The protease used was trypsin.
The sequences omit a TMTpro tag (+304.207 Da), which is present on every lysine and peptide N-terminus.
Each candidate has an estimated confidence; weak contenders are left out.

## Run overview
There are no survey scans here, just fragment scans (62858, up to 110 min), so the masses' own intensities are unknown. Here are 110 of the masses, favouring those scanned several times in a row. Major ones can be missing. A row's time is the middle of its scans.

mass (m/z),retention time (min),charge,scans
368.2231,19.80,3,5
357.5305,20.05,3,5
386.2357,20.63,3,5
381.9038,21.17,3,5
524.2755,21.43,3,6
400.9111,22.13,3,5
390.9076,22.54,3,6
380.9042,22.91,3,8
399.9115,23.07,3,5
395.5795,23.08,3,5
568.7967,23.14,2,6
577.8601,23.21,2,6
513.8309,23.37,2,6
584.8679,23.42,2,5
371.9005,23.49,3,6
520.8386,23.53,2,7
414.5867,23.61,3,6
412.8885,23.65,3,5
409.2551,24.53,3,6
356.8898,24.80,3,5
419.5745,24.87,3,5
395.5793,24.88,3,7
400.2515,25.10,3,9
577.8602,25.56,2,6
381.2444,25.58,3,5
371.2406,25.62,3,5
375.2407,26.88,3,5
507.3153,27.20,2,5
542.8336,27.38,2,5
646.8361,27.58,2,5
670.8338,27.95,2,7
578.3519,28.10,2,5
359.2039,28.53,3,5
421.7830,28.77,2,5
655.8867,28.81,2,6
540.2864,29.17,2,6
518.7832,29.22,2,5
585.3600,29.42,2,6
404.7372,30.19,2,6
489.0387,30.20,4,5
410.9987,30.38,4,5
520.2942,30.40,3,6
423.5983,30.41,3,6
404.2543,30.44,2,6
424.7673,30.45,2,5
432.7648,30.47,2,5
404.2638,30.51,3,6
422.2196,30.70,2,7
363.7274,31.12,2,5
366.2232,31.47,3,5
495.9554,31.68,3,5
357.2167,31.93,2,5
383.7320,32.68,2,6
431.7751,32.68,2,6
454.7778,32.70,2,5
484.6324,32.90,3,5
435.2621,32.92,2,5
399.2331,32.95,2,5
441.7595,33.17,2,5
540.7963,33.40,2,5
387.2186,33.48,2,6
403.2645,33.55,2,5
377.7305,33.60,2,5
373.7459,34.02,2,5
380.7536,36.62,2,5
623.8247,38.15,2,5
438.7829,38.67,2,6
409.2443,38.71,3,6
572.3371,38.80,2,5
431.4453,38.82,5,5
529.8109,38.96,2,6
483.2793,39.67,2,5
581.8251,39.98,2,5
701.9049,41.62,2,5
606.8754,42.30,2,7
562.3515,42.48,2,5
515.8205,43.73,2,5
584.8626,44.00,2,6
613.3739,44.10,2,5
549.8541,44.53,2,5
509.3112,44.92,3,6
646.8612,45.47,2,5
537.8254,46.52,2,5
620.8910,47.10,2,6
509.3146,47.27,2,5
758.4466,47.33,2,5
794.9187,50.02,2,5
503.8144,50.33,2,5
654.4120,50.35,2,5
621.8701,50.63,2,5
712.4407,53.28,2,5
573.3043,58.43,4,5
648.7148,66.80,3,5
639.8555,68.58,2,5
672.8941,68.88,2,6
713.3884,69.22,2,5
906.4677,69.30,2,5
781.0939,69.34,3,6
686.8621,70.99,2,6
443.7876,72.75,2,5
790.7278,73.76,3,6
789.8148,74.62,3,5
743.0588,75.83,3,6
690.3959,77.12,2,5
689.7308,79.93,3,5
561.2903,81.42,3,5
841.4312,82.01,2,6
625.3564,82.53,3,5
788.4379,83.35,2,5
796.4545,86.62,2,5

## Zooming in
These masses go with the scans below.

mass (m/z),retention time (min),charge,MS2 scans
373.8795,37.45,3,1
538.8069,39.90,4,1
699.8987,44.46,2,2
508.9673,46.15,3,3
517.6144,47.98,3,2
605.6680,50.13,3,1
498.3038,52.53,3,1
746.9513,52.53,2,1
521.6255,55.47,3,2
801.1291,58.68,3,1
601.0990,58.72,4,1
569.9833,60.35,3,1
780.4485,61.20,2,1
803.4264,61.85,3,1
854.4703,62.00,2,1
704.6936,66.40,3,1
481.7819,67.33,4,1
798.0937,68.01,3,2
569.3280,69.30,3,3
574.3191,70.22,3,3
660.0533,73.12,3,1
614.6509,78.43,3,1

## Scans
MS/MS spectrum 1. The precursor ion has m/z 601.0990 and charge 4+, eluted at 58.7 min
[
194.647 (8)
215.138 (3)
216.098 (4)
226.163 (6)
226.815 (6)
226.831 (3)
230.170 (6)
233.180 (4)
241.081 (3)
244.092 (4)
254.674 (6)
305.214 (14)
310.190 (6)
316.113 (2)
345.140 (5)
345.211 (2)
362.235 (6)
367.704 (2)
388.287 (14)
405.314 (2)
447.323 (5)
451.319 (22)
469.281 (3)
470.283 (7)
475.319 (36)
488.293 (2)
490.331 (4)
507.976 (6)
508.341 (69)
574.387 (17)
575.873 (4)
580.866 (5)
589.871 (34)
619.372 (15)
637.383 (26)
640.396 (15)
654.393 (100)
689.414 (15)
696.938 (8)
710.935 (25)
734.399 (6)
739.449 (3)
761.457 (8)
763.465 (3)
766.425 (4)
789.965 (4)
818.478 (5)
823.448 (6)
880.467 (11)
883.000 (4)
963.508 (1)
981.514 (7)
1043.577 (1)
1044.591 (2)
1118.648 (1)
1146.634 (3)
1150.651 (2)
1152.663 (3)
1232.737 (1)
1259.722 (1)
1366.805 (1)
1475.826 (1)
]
Rank 1: GLVDGKEITGGEEGK (0.99)
Peak annotations: 215.138 (internal-IT); 216.098 (internal-TGG); 226.163 (y1^2); 244.092 (internal-GGE); 254.674 (y2^2); 305.214 (tag ion); 310.190 (y3-18^2); 316.113 (internal-GEE); 345.140 (internal-TGGE); 362.235 (b1); 447.323 (a2); 451.319 (y1); 475.319 (b2); 490.331 (y2-18); 508.341 (y2); 574.387 (b3); 580.866 (b6-18^2); 589.871 (b6^2); 619.372 (y3-18); 637.383 (y3); 654.393 (b7^2); 689.414 (b4); 710.935 (b8^2); 734.399 (internal-DGKE); 761.457 (b9^2); 766.425 (y4); 789.965 (b10^2); 818.478 (b11^2); 823.448 (y5); 880.467 (y6); 883.000 (b12^2); 963.508 (y7-18); 981.514 (y7)

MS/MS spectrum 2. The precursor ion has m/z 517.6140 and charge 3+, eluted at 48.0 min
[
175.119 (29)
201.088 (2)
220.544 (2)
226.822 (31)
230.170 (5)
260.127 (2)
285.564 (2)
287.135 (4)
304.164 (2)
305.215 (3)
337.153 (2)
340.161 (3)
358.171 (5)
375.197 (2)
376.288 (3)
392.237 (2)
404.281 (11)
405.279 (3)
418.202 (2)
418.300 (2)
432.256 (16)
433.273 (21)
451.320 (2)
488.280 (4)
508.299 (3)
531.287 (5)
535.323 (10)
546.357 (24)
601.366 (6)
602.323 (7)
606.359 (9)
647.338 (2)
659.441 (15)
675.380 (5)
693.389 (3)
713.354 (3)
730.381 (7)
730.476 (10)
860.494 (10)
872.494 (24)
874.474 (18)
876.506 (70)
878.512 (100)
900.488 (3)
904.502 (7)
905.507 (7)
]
Rank 1: VMASQQALQDR (0.99)
Peak annotations: 175.119 (y1); 305.215 (tag ion); 376.288 (a1); 404.281 (b1); 418.202 (y3); 531.287 (y4); 535.323 (b2); 602.323 (y5); 606.359 (b3); 675.380 (b4-18); 693.389 (b4); 713.354 (y6-17); 730.381 (y6)

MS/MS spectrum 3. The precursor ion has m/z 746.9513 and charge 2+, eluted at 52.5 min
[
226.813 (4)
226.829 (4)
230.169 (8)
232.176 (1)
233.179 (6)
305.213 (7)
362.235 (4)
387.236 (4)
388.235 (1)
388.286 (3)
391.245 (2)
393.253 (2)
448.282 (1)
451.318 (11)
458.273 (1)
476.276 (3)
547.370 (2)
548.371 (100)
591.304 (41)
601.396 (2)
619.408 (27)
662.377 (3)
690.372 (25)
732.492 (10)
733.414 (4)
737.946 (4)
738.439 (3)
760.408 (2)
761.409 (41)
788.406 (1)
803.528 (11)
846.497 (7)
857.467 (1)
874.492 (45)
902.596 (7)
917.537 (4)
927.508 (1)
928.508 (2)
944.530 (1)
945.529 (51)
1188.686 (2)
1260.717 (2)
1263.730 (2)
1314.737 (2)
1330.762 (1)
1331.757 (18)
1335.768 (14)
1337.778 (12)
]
Rank 1: GNDVALAPK (0.99)
Peak annotations: 305.213 (tag ion); 362.235 (b1); 448.282 (a2); 451.318 (y1); 476.276 (b2); 548.371 (y2); 591.304 (b3); 601.396 (y3-18); 619.408 (y3); 662.377 (a4); 690.372 (b4); 732.492 (y4); 733.414 (a5); 737.946 (prec-18^2); 738.439 (prec-17^2); 761.409 (b5); 803.528 (y5); 846.497 (a6); 857.467 (b6-17); 874.492 (b6); 902.596 (y6); 917.537 (a7); 928.508 (b7-17); 945.529 (b7)

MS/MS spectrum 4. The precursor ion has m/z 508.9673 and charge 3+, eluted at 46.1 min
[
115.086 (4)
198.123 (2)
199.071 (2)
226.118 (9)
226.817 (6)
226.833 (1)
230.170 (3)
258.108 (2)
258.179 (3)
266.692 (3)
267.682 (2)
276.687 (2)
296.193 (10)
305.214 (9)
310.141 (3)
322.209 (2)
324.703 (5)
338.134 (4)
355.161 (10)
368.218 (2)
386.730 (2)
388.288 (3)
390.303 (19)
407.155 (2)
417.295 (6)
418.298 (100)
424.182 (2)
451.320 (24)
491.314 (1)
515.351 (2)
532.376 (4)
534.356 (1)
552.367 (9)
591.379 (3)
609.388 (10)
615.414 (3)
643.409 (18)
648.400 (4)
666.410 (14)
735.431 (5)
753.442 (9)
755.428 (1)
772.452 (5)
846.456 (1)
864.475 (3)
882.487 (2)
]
Rank 1: IPQESGGTK (0.99)
Peak annotations: 198.123 (internal-PQ-28); 226.118 (internal-PQ); 258.108 (internal-QE); 267.682 (y2-18^2); 276.687 (y2^2); 296.193 (y3-18^2); 305.214 (tag ion); 324.703 (y4-18^2); 355.161 (internal-PQE); 368.218 (y5-18^2); 390.303 (a1); 418.298 (b1); 451.320 (y1); 515.351 (b2); 534.356 (y2-18); 552.367 (y2); 591.379 (y3-18); 609.388 (y3); 615.414 (a3); 643.409 (b3); 648.400 (y4-18); 666.410 (y4); 735.431 (y5-18); 753.442 (y5); 755.428 (b4-17); 772.452 (b4); 864.475 (y6-18); 882.487 (y6)

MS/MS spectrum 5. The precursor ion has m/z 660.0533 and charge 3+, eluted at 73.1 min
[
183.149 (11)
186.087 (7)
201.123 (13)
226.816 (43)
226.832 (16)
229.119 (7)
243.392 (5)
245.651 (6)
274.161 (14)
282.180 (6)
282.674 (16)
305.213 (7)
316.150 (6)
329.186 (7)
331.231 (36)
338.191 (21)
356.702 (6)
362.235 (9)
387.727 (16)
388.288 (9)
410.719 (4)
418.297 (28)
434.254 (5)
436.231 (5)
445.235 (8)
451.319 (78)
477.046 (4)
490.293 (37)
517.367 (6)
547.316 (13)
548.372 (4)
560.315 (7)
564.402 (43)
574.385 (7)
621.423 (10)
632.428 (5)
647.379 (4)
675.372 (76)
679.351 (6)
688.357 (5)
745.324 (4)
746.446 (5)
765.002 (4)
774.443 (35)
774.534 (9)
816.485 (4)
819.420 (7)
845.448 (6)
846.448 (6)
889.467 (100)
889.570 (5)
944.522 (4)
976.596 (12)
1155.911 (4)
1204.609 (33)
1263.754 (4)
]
Rank 1: GQGQVDISDLPLK (0.50); or GQGQVDISDLPIK (0.50)
Leucine and isoleucine cannot be told apart here.
Peak annotations (first sequence): 186.087 (internal-QG); 201.123 (internal-IS); 229.119 (internal-DI); 305.213 (tag ion); 316.150 (internal-DIS); 331.231 (y3^2); 362.235 (b1); 451.319 (y1); 490.293 (b2); 547.316 (b3); 564.402 (y2); 647.379 (a4); 675.372 (b4); 746.446 (a5); 774.443 (b5); 774.534 (y4); 889.467 (b6); 889.570 (y5); 976.596 (y6); 1204.609 (b9)

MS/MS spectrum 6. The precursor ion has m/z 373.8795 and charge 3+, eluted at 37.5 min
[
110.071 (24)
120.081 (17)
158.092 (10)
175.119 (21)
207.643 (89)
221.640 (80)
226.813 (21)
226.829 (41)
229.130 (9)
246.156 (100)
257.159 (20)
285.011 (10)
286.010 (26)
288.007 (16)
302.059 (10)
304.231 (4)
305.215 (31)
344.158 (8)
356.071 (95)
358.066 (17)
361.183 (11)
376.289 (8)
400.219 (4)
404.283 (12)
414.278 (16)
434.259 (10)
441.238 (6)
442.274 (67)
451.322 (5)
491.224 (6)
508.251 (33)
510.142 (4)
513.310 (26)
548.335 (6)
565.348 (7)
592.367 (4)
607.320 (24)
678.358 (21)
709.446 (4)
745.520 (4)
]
Rank 1: HAVFDAR (0.98)
Peak annotations: 110.071 (H immonium); 120.081 (F immonium); 158.092 (y1-17); 175.119 (y1); 221.640 (b1^2); 229.130 (y2-17); 246.156 (y2); 257.159 (b2^2); 305.215 (tag ion); 344.158 (y3-17); 361.183 (y3); 414.278 (a1); 442.274 (b1); 491.224 (y4-17); 508.251 (y4); 513.310 (b2); 607.320 (y5); 678.358 (y6)

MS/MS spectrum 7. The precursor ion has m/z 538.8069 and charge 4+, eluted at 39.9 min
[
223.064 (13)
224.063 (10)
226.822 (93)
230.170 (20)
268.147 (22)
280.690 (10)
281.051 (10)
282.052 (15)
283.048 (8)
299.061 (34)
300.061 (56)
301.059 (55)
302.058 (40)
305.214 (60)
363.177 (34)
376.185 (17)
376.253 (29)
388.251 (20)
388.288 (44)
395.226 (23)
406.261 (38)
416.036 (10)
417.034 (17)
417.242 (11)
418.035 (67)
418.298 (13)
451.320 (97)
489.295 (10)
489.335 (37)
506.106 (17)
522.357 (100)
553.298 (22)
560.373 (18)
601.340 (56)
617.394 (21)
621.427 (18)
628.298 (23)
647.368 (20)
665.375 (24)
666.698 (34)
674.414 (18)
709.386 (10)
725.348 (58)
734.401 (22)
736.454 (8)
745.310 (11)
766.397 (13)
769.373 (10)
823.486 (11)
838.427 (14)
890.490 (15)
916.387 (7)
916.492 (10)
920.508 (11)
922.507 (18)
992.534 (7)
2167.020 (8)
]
Rank 1: TM[Oxidation]TDKQSDVAK (0.99)
Peak annotations: 305.214 (tag ion); 406.261 (b1); 451.320 (y1); 522.357 (y2); 553.298 (b2); 601.340 (b5^2); 621.427 (y3); 665.375 (b6^2); 736.454 (y4); 766.397 (b8^2); 769.373 (b4); 823.486 (y5)

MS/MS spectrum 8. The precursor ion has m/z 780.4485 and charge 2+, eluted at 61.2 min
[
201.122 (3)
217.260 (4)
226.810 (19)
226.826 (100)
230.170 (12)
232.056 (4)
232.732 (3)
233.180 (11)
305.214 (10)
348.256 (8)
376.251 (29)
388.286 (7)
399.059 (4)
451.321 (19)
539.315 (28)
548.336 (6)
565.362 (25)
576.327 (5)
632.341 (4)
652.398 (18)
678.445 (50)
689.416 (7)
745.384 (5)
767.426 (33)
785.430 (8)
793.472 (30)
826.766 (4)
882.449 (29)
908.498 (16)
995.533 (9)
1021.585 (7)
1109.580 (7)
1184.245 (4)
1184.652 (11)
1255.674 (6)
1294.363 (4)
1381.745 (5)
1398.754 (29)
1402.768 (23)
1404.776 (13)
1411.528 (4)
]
Rank 1: AYIDN[Deamidated]LNK (0.85); or AYLDN[Deamidated]LNK (0.10)
Leucine and isoleucine cannot be told apart here.
Peak annotations (first sequence): 305.214 (tag ion); 348.256 (a1); 376.251 (b1); 451.321 (y1); 539.315 (b2); 548.336 (y2-17); 565.362 (y2); 652.398 (b3); 678.445 (y3); 767.426 (b4); 793.472 (y4); 882.449 (b5); 908.498 (y5); 995.533 (b6); 1021.585 (y6); 1109.580 (b7); 1184.652 (y7)

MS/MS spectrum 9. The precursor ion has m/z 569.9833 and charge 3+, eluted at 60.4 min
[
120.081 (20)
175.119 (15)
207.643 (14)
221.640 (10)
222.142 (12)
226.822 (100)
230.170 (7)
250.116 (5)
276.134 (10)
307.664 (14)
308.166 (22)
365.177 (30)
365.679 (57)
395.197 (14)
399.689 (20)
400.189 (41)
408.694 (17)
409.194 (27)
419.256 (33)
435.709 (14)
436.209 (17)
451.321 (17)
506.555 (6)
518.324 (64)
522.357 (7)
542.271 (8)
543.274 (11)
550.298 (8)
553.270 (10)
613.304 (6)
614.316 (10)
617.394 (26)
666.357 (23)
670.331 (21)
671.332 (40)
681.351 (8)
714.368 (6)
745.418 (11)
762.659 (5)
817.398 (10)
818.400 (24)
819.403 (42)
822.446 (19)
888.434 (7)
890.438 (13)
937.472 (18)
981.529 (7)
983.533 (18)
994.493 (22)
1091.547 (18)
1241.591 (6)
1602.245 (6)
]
Rank 1: NVVPGDGVITGYGR (0.99)
Peak annotations: 175.119 (y1); 419.256 (b1); 518.324 (b2); 553.270 (y5); 617.394 (b3); 666.357 (y6); 822.446 (y8); 937.472 (y9); 994.493 (y10); 1091.547 (y11)
Apparently also in the isolation window: HGDDSAFGAYFGR, 3+, precursor 568.61. Ions: 542.271 (y4); 613.304 (y5); 614.316 (b3); 670.331 (y6); 817.398 (y7); 888.434 (y8)

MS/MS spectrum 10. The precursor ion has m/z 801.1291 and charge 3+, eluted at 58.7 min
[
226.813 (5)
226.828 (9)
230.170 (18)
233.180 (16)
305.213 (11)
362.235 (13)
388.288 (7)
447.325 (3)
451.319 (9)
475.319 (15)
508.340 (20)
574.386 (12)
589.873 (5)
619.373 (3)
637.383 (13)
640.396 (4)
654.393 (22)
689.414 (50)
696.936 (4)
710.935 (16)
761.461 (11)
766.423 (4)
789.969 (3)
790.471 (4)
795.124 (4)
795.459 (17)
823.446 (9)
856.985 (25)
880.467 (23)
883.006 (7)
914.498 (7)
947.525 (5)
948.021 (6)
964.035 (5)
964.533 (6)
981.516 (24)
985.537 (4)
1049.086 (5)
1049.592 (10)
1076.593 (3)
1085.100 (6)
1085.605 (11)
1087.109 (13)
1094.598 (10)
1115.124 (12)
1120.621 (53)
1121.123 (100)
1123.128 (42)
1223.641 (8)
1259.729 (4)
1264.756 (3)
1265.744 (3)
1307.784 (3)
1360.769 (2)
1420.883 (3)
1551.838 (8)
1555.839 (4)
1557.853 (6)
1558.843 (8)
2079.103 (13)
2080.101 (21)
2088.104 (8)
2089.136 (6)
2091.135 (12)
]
Same neutral mass as scan 1, at another charge and at about the same time. The peaks in common include that scan's b12^2, y1, y2, y3, y4, y5, y6 and y7.
Rank 1: GLVDGKEITGGEEGK (0.99)
Peak annotations: 305.213 (tag ion); 362.235 (b1); 447.325 (a2); 451.319 (y1); 475.319 (b2); 508.340 (y2); 574.386 (b3); 589.873 (b6^2); 619.373 (y3-18); 637.383 (y3); 654.393 (b7^2); 689.414 (b4); 710.935 (b8^2); 761.461 (b9^2); 766.423 (y4); 789.969 (b10^2); 790.471 (b10^2+i); 795.124 (prec-18^3); 795.459 (prec-17^3); 823.446 (y5); 856.985 (y11^2); 880.467 (y6); 883.006 (b12^2); 914.498 (y12^2); 947.525 (b13^2); 948.021 (b13^2+i); 964.035 (y13^2); 964.533 (y13^2+i); 981.516 (y7); 1076.593 (y8-18); 1094.598 (y8); 1223.641 (y9); 1307.784 (b7)

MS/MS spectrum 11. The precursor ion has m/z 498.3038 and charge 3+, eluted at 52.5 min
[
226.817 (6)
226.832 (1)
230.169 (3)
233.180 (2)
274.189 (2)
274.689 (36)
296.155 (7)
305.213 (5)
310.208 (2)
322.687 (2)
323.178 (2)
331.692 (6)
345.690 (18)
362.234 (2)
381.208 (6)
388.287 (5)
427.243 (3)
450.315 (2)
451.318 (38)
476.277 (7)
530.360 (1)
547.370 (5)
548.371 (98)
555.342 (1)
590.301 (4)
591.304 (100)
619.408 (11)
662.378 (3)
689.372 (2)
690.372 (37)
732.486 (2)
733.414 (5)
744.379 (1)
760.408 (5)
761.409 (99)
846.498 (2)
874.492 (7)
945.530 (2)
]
The same neutral mass as scan 3, in a different charge state and at about the same time. Recurring here: scan 3's b4, b5, b6, b7, y1, y2, y3 and y4.
Rank 1: GNDVALAPK (0.99)
Peak annotations: 274.689 (y2^2); 305.213 (tag ion); 310.208 (y3^2); 362.234 (b1); 451.318 (y1); 476.277 (b2); 530.360 (y2-18); 548.371 (y2); 591.304 (b3); 619.408 (y3); 662.378 (a4); 690.372 (b4); 732.486 (y4); 733.414 (a5); 744.379 (b5-17); 761.409 (b5); 846.498 (a6); 874.492 (b6); 945.530 (b7)

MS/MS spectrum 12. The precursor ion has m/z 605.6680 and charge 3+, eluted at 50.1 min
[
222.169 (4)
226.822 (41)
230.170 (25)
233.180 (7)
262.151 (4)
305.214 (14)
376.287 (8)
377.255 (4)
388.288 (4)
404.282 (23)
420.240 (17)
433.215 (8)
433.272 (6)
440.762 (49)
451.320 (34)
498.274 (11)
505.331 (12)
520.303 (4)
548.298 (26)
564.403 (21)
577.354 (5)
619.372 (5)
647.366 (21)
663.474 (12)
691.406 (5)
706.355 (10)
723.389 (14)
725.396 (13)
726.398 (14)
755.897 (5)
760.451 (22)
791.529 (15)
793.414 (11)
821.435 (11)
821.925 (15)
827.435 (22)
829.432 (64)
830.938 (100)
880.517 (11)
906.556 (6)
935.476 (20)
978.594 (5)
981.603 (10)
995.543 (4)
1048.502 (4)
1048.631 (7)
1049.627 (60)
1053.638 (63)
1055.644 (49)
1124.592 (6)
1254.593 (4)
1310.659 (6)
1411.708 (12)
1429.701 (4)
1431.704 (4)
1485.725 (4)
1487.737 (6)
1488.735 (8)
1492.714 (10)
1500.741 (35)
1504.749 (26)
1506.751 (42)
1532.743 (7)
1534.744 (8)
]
Rank 1: VTWEDGKSER (0.99)
Peak annotations: 305.214 (tag ion); 376.287 (a1); 404.282 (b1); 440.762 (y5^2); 498.274 (y6^2); 505.331 (b2); 691.406 (b3); 706.355 (y9^2); 880.517 (y5); 935.476 (b5); 995.543 (y6); 1124.592 (y7); 1310.659 (y8); 1411.708 (y9)

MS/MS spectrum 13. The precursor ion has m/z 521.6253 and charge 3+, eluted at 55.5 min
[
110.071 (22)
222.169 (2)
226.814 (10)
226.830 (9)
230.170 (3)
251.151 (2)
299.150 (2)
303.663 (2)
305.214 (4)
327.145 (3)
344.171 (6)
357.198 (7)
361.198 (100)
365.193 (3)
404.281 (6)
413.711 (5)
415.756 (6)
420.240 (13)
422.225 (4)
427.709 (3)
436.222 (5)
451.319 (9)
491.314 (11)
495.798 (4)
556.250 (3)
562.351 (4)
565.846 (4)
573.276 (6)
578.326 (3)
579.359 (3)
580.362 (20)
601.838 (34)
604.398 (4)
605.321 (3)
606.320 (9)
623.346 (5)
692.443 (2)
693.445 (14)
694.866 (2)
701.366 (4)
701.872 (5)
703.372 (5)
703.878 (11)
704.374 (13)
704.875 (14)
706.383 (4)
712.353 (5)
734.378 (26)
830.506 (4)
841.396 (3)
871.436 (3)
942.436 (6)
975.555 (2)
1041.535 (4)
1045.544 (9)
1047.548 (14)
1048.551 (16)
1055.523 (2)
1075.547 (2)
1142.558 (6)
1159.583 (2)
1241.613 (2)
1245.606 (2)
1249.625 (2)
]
Rank 1: VSITERPDWR (0.99)
Peak annotations: 305.214 (tag ion); 344.171 (y2-17); 361.198 (y2); 365.193 (y5^2); 404.281 (b1); 491.314 (b2); 495.798 (b6^2); 556.250 (y4-17); 573.276 (y4); 601.838 (b8^2); 604.398 (b3); 712.353 (y5-17); 841.396 (y6-17); 942.436 (y7-17); 1055.523 (y8-17); 1142.558 (y9-17); 1159.583 (y9)

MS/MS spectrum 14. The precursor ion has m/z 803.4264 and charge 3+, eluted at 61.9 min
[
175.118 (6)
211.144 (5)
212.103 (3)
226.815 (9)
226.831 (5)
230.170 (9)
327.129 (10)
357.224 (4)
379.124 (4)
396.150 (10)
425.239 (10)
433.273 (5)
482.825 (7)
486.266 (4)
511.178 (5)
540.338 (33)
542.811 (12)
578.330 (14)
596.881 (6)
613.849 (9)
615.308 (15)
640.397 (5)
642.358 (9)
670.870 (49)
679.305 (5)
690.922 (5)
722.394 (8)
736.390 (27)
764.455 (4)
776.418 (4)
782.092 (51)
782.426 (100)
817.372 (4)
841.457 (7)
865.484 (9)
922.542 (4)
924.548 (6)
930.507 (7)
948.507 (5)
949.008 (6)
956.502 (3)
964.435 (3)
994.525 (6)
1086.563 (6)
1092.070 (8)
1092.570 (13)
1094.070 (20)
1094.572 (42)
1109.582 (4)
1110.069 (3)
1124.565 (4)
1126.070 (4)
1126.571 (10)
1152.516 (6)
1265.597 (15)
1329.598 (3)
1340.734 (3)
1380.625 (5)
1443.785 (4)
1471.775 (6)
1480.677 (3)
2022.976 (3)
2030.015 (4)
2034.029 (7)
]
Rank 1: QKVDLSTFSDEEVM[Oxidation]R (0.90)
Peak annotations: 175.118 (y1); 357.224 (y3-64); 433.273 (b1); 482.825 (b3^2); 486.266 (y4-64); 540.338 (b4^2); 596.881 (b5^2); 615.308 (y5-64); 640.397 (b6^2); 679.305 (y5); 690.922 (b7^2); 764.455 (b8^2); 782.092 (prec-64^3); 782.426 (prec-64^3+i); 817.372 (y7-64); 865.484 (b10^2); 964.435 (y8-64); 994.525 (b12^2); 1152.516 (y10-64); 1265.597 (y11-64); 1329.598 (y11); 1380.625 (y12-64)

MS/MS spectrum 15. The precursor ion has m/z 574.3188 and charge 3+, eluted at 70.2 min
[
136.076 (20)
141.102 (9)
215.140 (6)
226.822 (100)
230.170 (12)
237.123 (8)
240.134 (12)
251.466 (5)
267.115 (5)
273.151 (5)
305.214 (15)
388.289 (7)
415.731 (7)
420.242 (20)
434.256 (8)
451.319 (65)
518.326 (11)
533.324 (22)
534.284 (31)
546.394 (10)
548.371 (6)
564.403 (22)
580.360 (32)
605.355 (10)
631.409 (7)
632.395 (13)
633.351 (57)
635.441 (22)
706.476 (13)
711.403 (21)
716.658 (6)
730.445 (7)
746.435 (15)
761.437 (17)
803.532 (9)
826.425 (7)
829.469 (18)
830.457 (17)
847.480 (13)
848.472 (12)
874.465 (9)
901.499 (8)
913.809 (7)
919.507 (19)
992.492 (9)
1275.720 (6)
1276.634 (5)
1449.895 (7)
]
Rank 1: N[Deamidated]NVITYMEK (0.95)
Peak annotations: 136.076 (Y immonium); 215.140 (internal-IT); 305.214 (tag ion); 420.242 (b1); 451.319 (y1); 534.284 (b2); 580.360 (y2); 605.355 (a3); 633.351 (b3); 711.403 (y3); 746.435 (b4); 829.469 (b5-18); 830.457 (b5-17); 847.480 (b5); 874.465 (y4)

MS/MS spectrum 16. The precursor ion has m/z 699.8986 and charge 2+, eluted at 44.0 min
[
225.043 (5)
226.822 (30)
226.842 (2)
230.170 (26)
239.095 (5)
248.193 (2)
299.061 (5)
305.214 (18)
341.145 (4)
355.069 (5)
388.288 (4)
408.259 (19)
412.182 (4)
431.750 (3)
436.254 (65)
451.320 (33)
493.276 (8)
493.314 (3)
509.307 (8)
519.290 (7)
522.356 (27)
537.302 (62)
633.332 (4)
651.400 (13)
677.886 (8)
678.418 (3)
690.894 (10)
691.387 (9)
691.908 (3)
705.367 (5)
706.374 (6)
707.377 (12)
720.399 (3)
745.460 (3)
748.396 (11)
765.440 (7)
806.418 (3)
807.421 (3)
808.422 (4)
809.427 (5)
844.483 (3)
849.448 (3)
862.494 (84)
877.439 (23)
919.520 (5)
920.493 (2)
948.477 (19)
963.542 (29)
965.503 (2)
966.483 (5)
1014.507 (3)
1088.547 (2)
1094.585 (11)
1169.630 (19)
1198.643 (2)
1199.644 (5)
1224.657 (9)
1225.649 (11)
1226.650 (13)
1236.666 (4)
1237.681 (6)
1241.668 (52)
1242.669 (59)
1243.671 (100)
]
Rank 1: MTPNEAK (0.99)
Peak annotations: 305.214 (tag ion); 341.145 (internal-PNE); 408.259 (a1); 412.182 (internal-PNEA); 431.750 (y5^2); 436.254 (b1); 451.320 (y1); 509.307 (a2); 519.290 (b2-18); 522.356 (y2); 537.302 (b2); 651.400 (y3); 690.894 (prec-18^2); 691.387 (prec-17^2); 720.399 (a4); 748.396 (b4); 765.440 (y4); 844.483 (y5-18); 849.448 (a5); 862.494 (y5); 877.439 (b5); 948.477 (b6); 963.542 (y6)

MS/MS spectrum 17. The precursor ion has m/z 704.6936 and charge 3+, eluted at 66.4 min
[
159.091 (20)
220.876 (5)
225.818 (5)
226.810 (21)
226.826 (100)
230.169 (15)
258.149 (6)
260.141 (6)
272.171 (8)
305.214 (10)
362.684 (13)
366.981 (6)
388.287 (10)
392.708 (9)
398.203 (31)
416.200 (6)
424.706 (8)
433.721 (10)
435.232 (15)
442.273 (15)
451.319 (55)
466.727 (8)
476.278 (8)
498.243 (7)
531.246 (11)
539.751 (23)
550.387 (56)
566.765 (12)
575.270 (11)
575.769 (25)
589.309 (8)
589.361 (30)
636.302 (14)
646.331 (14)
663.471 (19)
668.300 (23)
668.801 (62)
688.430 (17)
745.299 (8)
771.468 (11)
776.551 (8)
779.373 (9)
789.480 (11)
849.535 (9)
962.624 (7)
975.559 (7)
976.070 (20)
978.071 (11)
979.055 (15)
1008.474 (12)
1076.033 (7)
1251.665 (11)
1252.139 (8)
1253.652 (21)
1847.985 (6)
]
Rank 1: NGLVTWETQQTDYPR (0.99)
Peak annotations: 159.091 (W immonium); 272.171 (y2); 305.214 (tag ion); 435.232 (y3); 476.278 (b2); 589.361 (b3); 688.430 (b4); 771.468 (b5-18); 779.373 (y6); 789.480 (b5); 975.559 (b6); 1008.474 (y8)

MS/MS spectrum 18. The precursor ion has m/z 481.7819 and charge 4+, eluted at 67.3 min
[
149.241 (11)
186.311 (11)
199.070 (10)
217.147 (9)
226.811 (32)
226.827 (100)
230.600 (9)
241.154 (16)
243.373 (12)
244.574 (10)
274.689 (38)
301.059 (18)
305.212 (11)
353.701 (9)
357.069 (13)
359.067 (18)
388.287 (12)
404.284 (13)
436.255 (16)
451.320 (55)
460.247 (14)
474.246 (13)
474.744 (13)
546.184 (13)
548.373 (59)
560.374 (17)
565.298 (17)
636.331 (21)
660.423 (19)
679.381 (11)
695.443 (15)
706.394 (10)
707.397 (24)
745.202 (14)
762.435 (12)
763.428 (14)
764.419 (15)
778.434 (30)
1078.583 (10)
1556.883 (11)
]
Rank 1: MEAETVIVQAPK (0.99)
Peak annotations: 274.689 (y2^2); 305.212 (tag ion); 436.255 (b1); 451.320 (y1); 548.373 (y2); 565.298 (b2); 636.331 (b3); 1078.583 (b7)

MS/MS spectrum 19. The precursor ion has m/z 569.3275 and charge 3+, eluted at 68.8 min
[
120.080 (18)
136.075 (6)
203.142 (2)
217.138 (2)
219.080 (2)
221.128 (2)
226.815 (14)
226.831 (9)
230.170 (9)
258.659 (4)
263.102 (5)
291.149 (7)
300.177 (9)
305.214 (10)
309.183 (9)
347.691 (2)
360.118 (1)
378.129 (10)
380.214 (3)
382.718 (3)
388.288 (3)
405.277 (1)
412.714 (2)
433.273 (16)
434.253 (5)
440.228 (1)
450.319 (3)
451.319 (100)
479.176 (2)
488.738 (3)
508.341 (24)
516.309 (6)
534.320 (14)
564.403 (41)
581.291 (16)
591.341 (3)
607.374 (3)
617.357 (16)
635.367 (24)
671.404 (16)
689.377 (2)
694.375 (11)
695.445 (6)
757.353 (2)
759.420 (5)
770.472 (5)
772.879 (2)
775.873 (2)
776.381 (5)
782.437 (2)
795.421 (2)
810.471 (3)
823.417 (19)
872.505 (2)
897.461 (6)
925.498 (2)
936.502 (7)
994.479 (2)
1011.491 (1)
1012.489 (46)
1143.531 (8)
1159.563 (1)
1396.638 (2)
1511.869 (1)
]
Rank 1: EM[Oxidation]LEIVYGK (0.99)
Peak annotations: 136.075 (Y immonium); 305.214 (tag ion); 434.253 (b1); 451.319 (y1); 508.341 (y2); 581.291 (b2); 671.404 (y3); 694.375 (b3); 759.420 (b4-64); 770.472 (y4); 795.421 (a4); 823.417 (b4); 872.505 (b5-64); 936.502 (b5)

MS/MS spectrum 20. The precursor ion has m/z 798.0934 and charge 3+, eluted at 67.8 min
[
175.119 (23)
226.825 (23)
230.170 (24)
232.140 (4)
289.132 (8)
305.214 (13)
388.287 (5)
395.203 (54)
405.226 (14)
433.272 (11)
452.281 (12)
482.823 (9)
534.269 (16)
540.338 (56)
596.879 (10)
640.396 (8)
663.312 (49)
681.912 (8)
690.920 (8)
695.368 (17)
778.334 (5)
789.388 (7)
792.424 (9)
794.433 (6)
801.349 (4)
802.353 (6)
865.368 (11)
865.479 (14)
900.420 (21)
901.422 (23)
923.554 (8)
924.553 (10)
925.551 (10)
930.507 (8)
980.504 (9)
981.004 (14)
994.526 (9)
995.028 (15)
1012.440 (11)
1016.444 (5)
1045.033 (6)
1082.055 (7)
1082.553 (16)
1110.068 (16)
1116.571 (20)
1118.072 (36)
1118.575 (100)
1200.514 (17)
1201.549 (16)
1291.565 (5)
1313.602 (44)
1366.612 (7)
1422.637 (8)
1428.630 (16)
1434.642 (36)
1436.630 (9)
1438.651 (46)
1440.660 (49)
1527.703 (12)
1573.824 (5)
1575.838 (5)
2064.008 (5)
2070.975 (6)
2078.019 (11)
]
Compared with scan 14, the neutral mass is about 16.00 Da lighter. Shared peaks include that scan's b3^2, b4^2, b5^2, b6^2, b7^2, b10^2, b12^2 and y1. Moved by the same mass: that scan's y5 to 663.312, y11 to 1313.602.
Rank 1: QKVDLSTFSDEEVMR (0.99)
Peak annotations: 175.119 (y1); 289.132 (y2-17); 305.214 (tag ion); 405.226 (y3); 433.272 (b1); 482.823 (b3^2); 534.269 (y4); 540.338 (b4^2); 596.879 (b5^2); 640.396 (b6^2); 663.312 (y5); 681.912 (b7-18^2); 690.920 (b7^2); 778.334 (y6); 792.424 (prec-17^3); 865.368 (y7); 865.479 (b10^2); 980.504 (y14^2); 981.004 (y14^2+i); 994.526 (b12^2); 995.028 (b12^2+i); 1012.440 (y8); 1200.514 (y10); 1313.602 (y11); 1428.630 (y12); 1527.703 (y13)
Apparently also in the isolation window: FQDVGSFDYGR, 2+, precursor 797.89. Ions: 232.140 (y2); 395.203 (y3); 695.368 (b3); 794.433 (b4); 801.349 (y7); 900.420 (y8)

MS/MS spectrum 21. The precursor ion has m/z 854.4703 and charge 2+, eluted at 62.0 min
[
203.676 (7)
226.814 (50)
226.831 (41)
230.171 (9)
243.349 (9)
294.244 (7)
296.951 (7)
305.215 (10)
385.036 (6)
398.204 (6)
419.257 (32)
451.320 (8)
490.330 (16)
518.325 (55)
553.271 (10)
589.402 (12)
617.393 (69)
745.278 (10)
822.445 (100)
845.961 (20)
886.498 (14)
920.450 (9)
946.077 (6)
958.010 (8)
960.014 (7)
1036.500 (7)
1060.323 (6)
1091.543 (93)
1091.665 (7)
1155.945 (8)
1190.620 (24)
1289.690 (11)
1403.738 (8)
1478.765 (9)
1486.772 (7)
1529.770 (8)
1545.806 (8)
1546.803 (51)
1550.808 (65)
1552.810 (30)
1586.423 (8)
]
Same neutral mass as scan 9, in a different charge state, but 2 min later. The peaks in common include that scan's b1, b2, b3, y5, y8 and y11.
Rank 1: NVVPGDGVITGYGR (0.90)
Peak annotations: 305.215 (tag ion); 419.257 (b1); 490.330 (a2); 518.325 (b2); 553.271 (y5); 589.402 (a3); 617.393 (b3); 822.445 (y8); 845.961 (prec-17^2); 886.498 (b6); 920.450 (y9-17); 1091.543 (y11); 1190.620 (y12); 1289.690 (y13)

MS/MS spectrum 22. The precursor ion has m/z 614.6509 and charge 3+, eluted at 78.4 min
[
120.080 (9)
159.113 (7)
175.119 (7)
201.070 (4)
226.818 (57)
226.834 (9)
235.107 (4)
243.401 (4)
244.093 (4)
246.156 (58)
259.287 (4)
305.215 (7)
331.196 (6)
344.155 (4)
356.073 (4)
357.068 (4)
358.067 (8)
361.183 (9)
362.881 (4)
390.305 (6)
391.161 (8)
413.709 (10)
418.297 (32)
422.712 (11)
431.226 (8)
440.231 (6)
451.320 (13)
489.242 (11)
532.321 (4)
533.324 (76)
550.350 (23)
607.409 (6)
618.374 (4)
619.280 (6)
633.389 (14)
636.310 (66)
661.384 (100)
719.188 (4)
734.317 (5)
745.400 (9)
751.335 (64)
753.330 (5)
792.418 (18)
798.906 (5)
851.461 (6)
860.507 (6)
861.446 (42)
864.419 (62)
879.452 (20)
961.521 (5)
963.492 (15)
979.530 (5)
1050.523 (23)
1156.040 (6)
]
Rank 1: LDQMSVIDFQDAR (0.99)
Peak annotations: 120.080 (F immonium); 175.119 (y1); 244.093 (internal-DQ); 246.156 (y2); 305.215 (tag ion); 344.155 (y3-17); 361.183 (y3); 390.305 (a1); 391.161 (internal-DFQ); 418.297 (b1); 489.242 (y4); 533.324 (b2); 619.280 (y5-17); 633.389 (a3); 636.310 (y5); 661.384 (b3); 734.317 (y6-17); 751.335 (y6); 792.418 (b4); 851.461 (a5); 861.446 (b5-18); 864.419 (y7); 879.452 (b5); 963.492 (y8); 1050.523 (y9)

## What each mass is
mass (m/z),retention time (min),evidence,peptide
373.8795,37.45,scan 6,HAVFDAR
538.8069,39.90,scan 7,TM[Oxidation]TDKQSDVAK
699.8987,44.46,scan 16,MTPNEAK
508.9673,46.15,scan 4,IPQESGGTK
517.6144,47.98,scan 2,VMASQQALQDR
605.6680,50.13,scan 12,VTWEDGKSER
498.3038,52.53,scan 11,GNDVALAPK
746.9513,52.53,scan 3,GNDVALAPK
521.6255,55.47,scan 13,VSITERPDWR
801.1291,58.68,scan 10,GLVDGKEITGGEEGK
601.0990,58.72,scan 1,GLVDGKEITGGEEGK
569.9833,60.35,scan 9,NVVPGDGVITGYGR
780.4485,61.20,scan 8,AYIDN[Deamidated]LNK
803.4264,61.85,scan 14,QKVDLSTFSDEEVM[Oxidation]R
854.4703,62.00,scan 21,NVVPGDGVITGYGR
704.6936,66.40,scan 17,NGLVTWETQQTDYPR
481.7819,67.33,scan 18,MEAETVIVQAPK
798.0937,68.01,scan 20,QKVDLSTFSDEEVMR
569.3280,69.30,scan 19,EM[Oxidation]LEIVYGK
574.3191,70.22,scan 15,N[Deamidated]NVITYMEK
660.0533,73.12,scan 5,GQGQVDISDLPLK (I or L uncertain)
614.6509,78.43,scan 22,LDQMSVIDFQDAR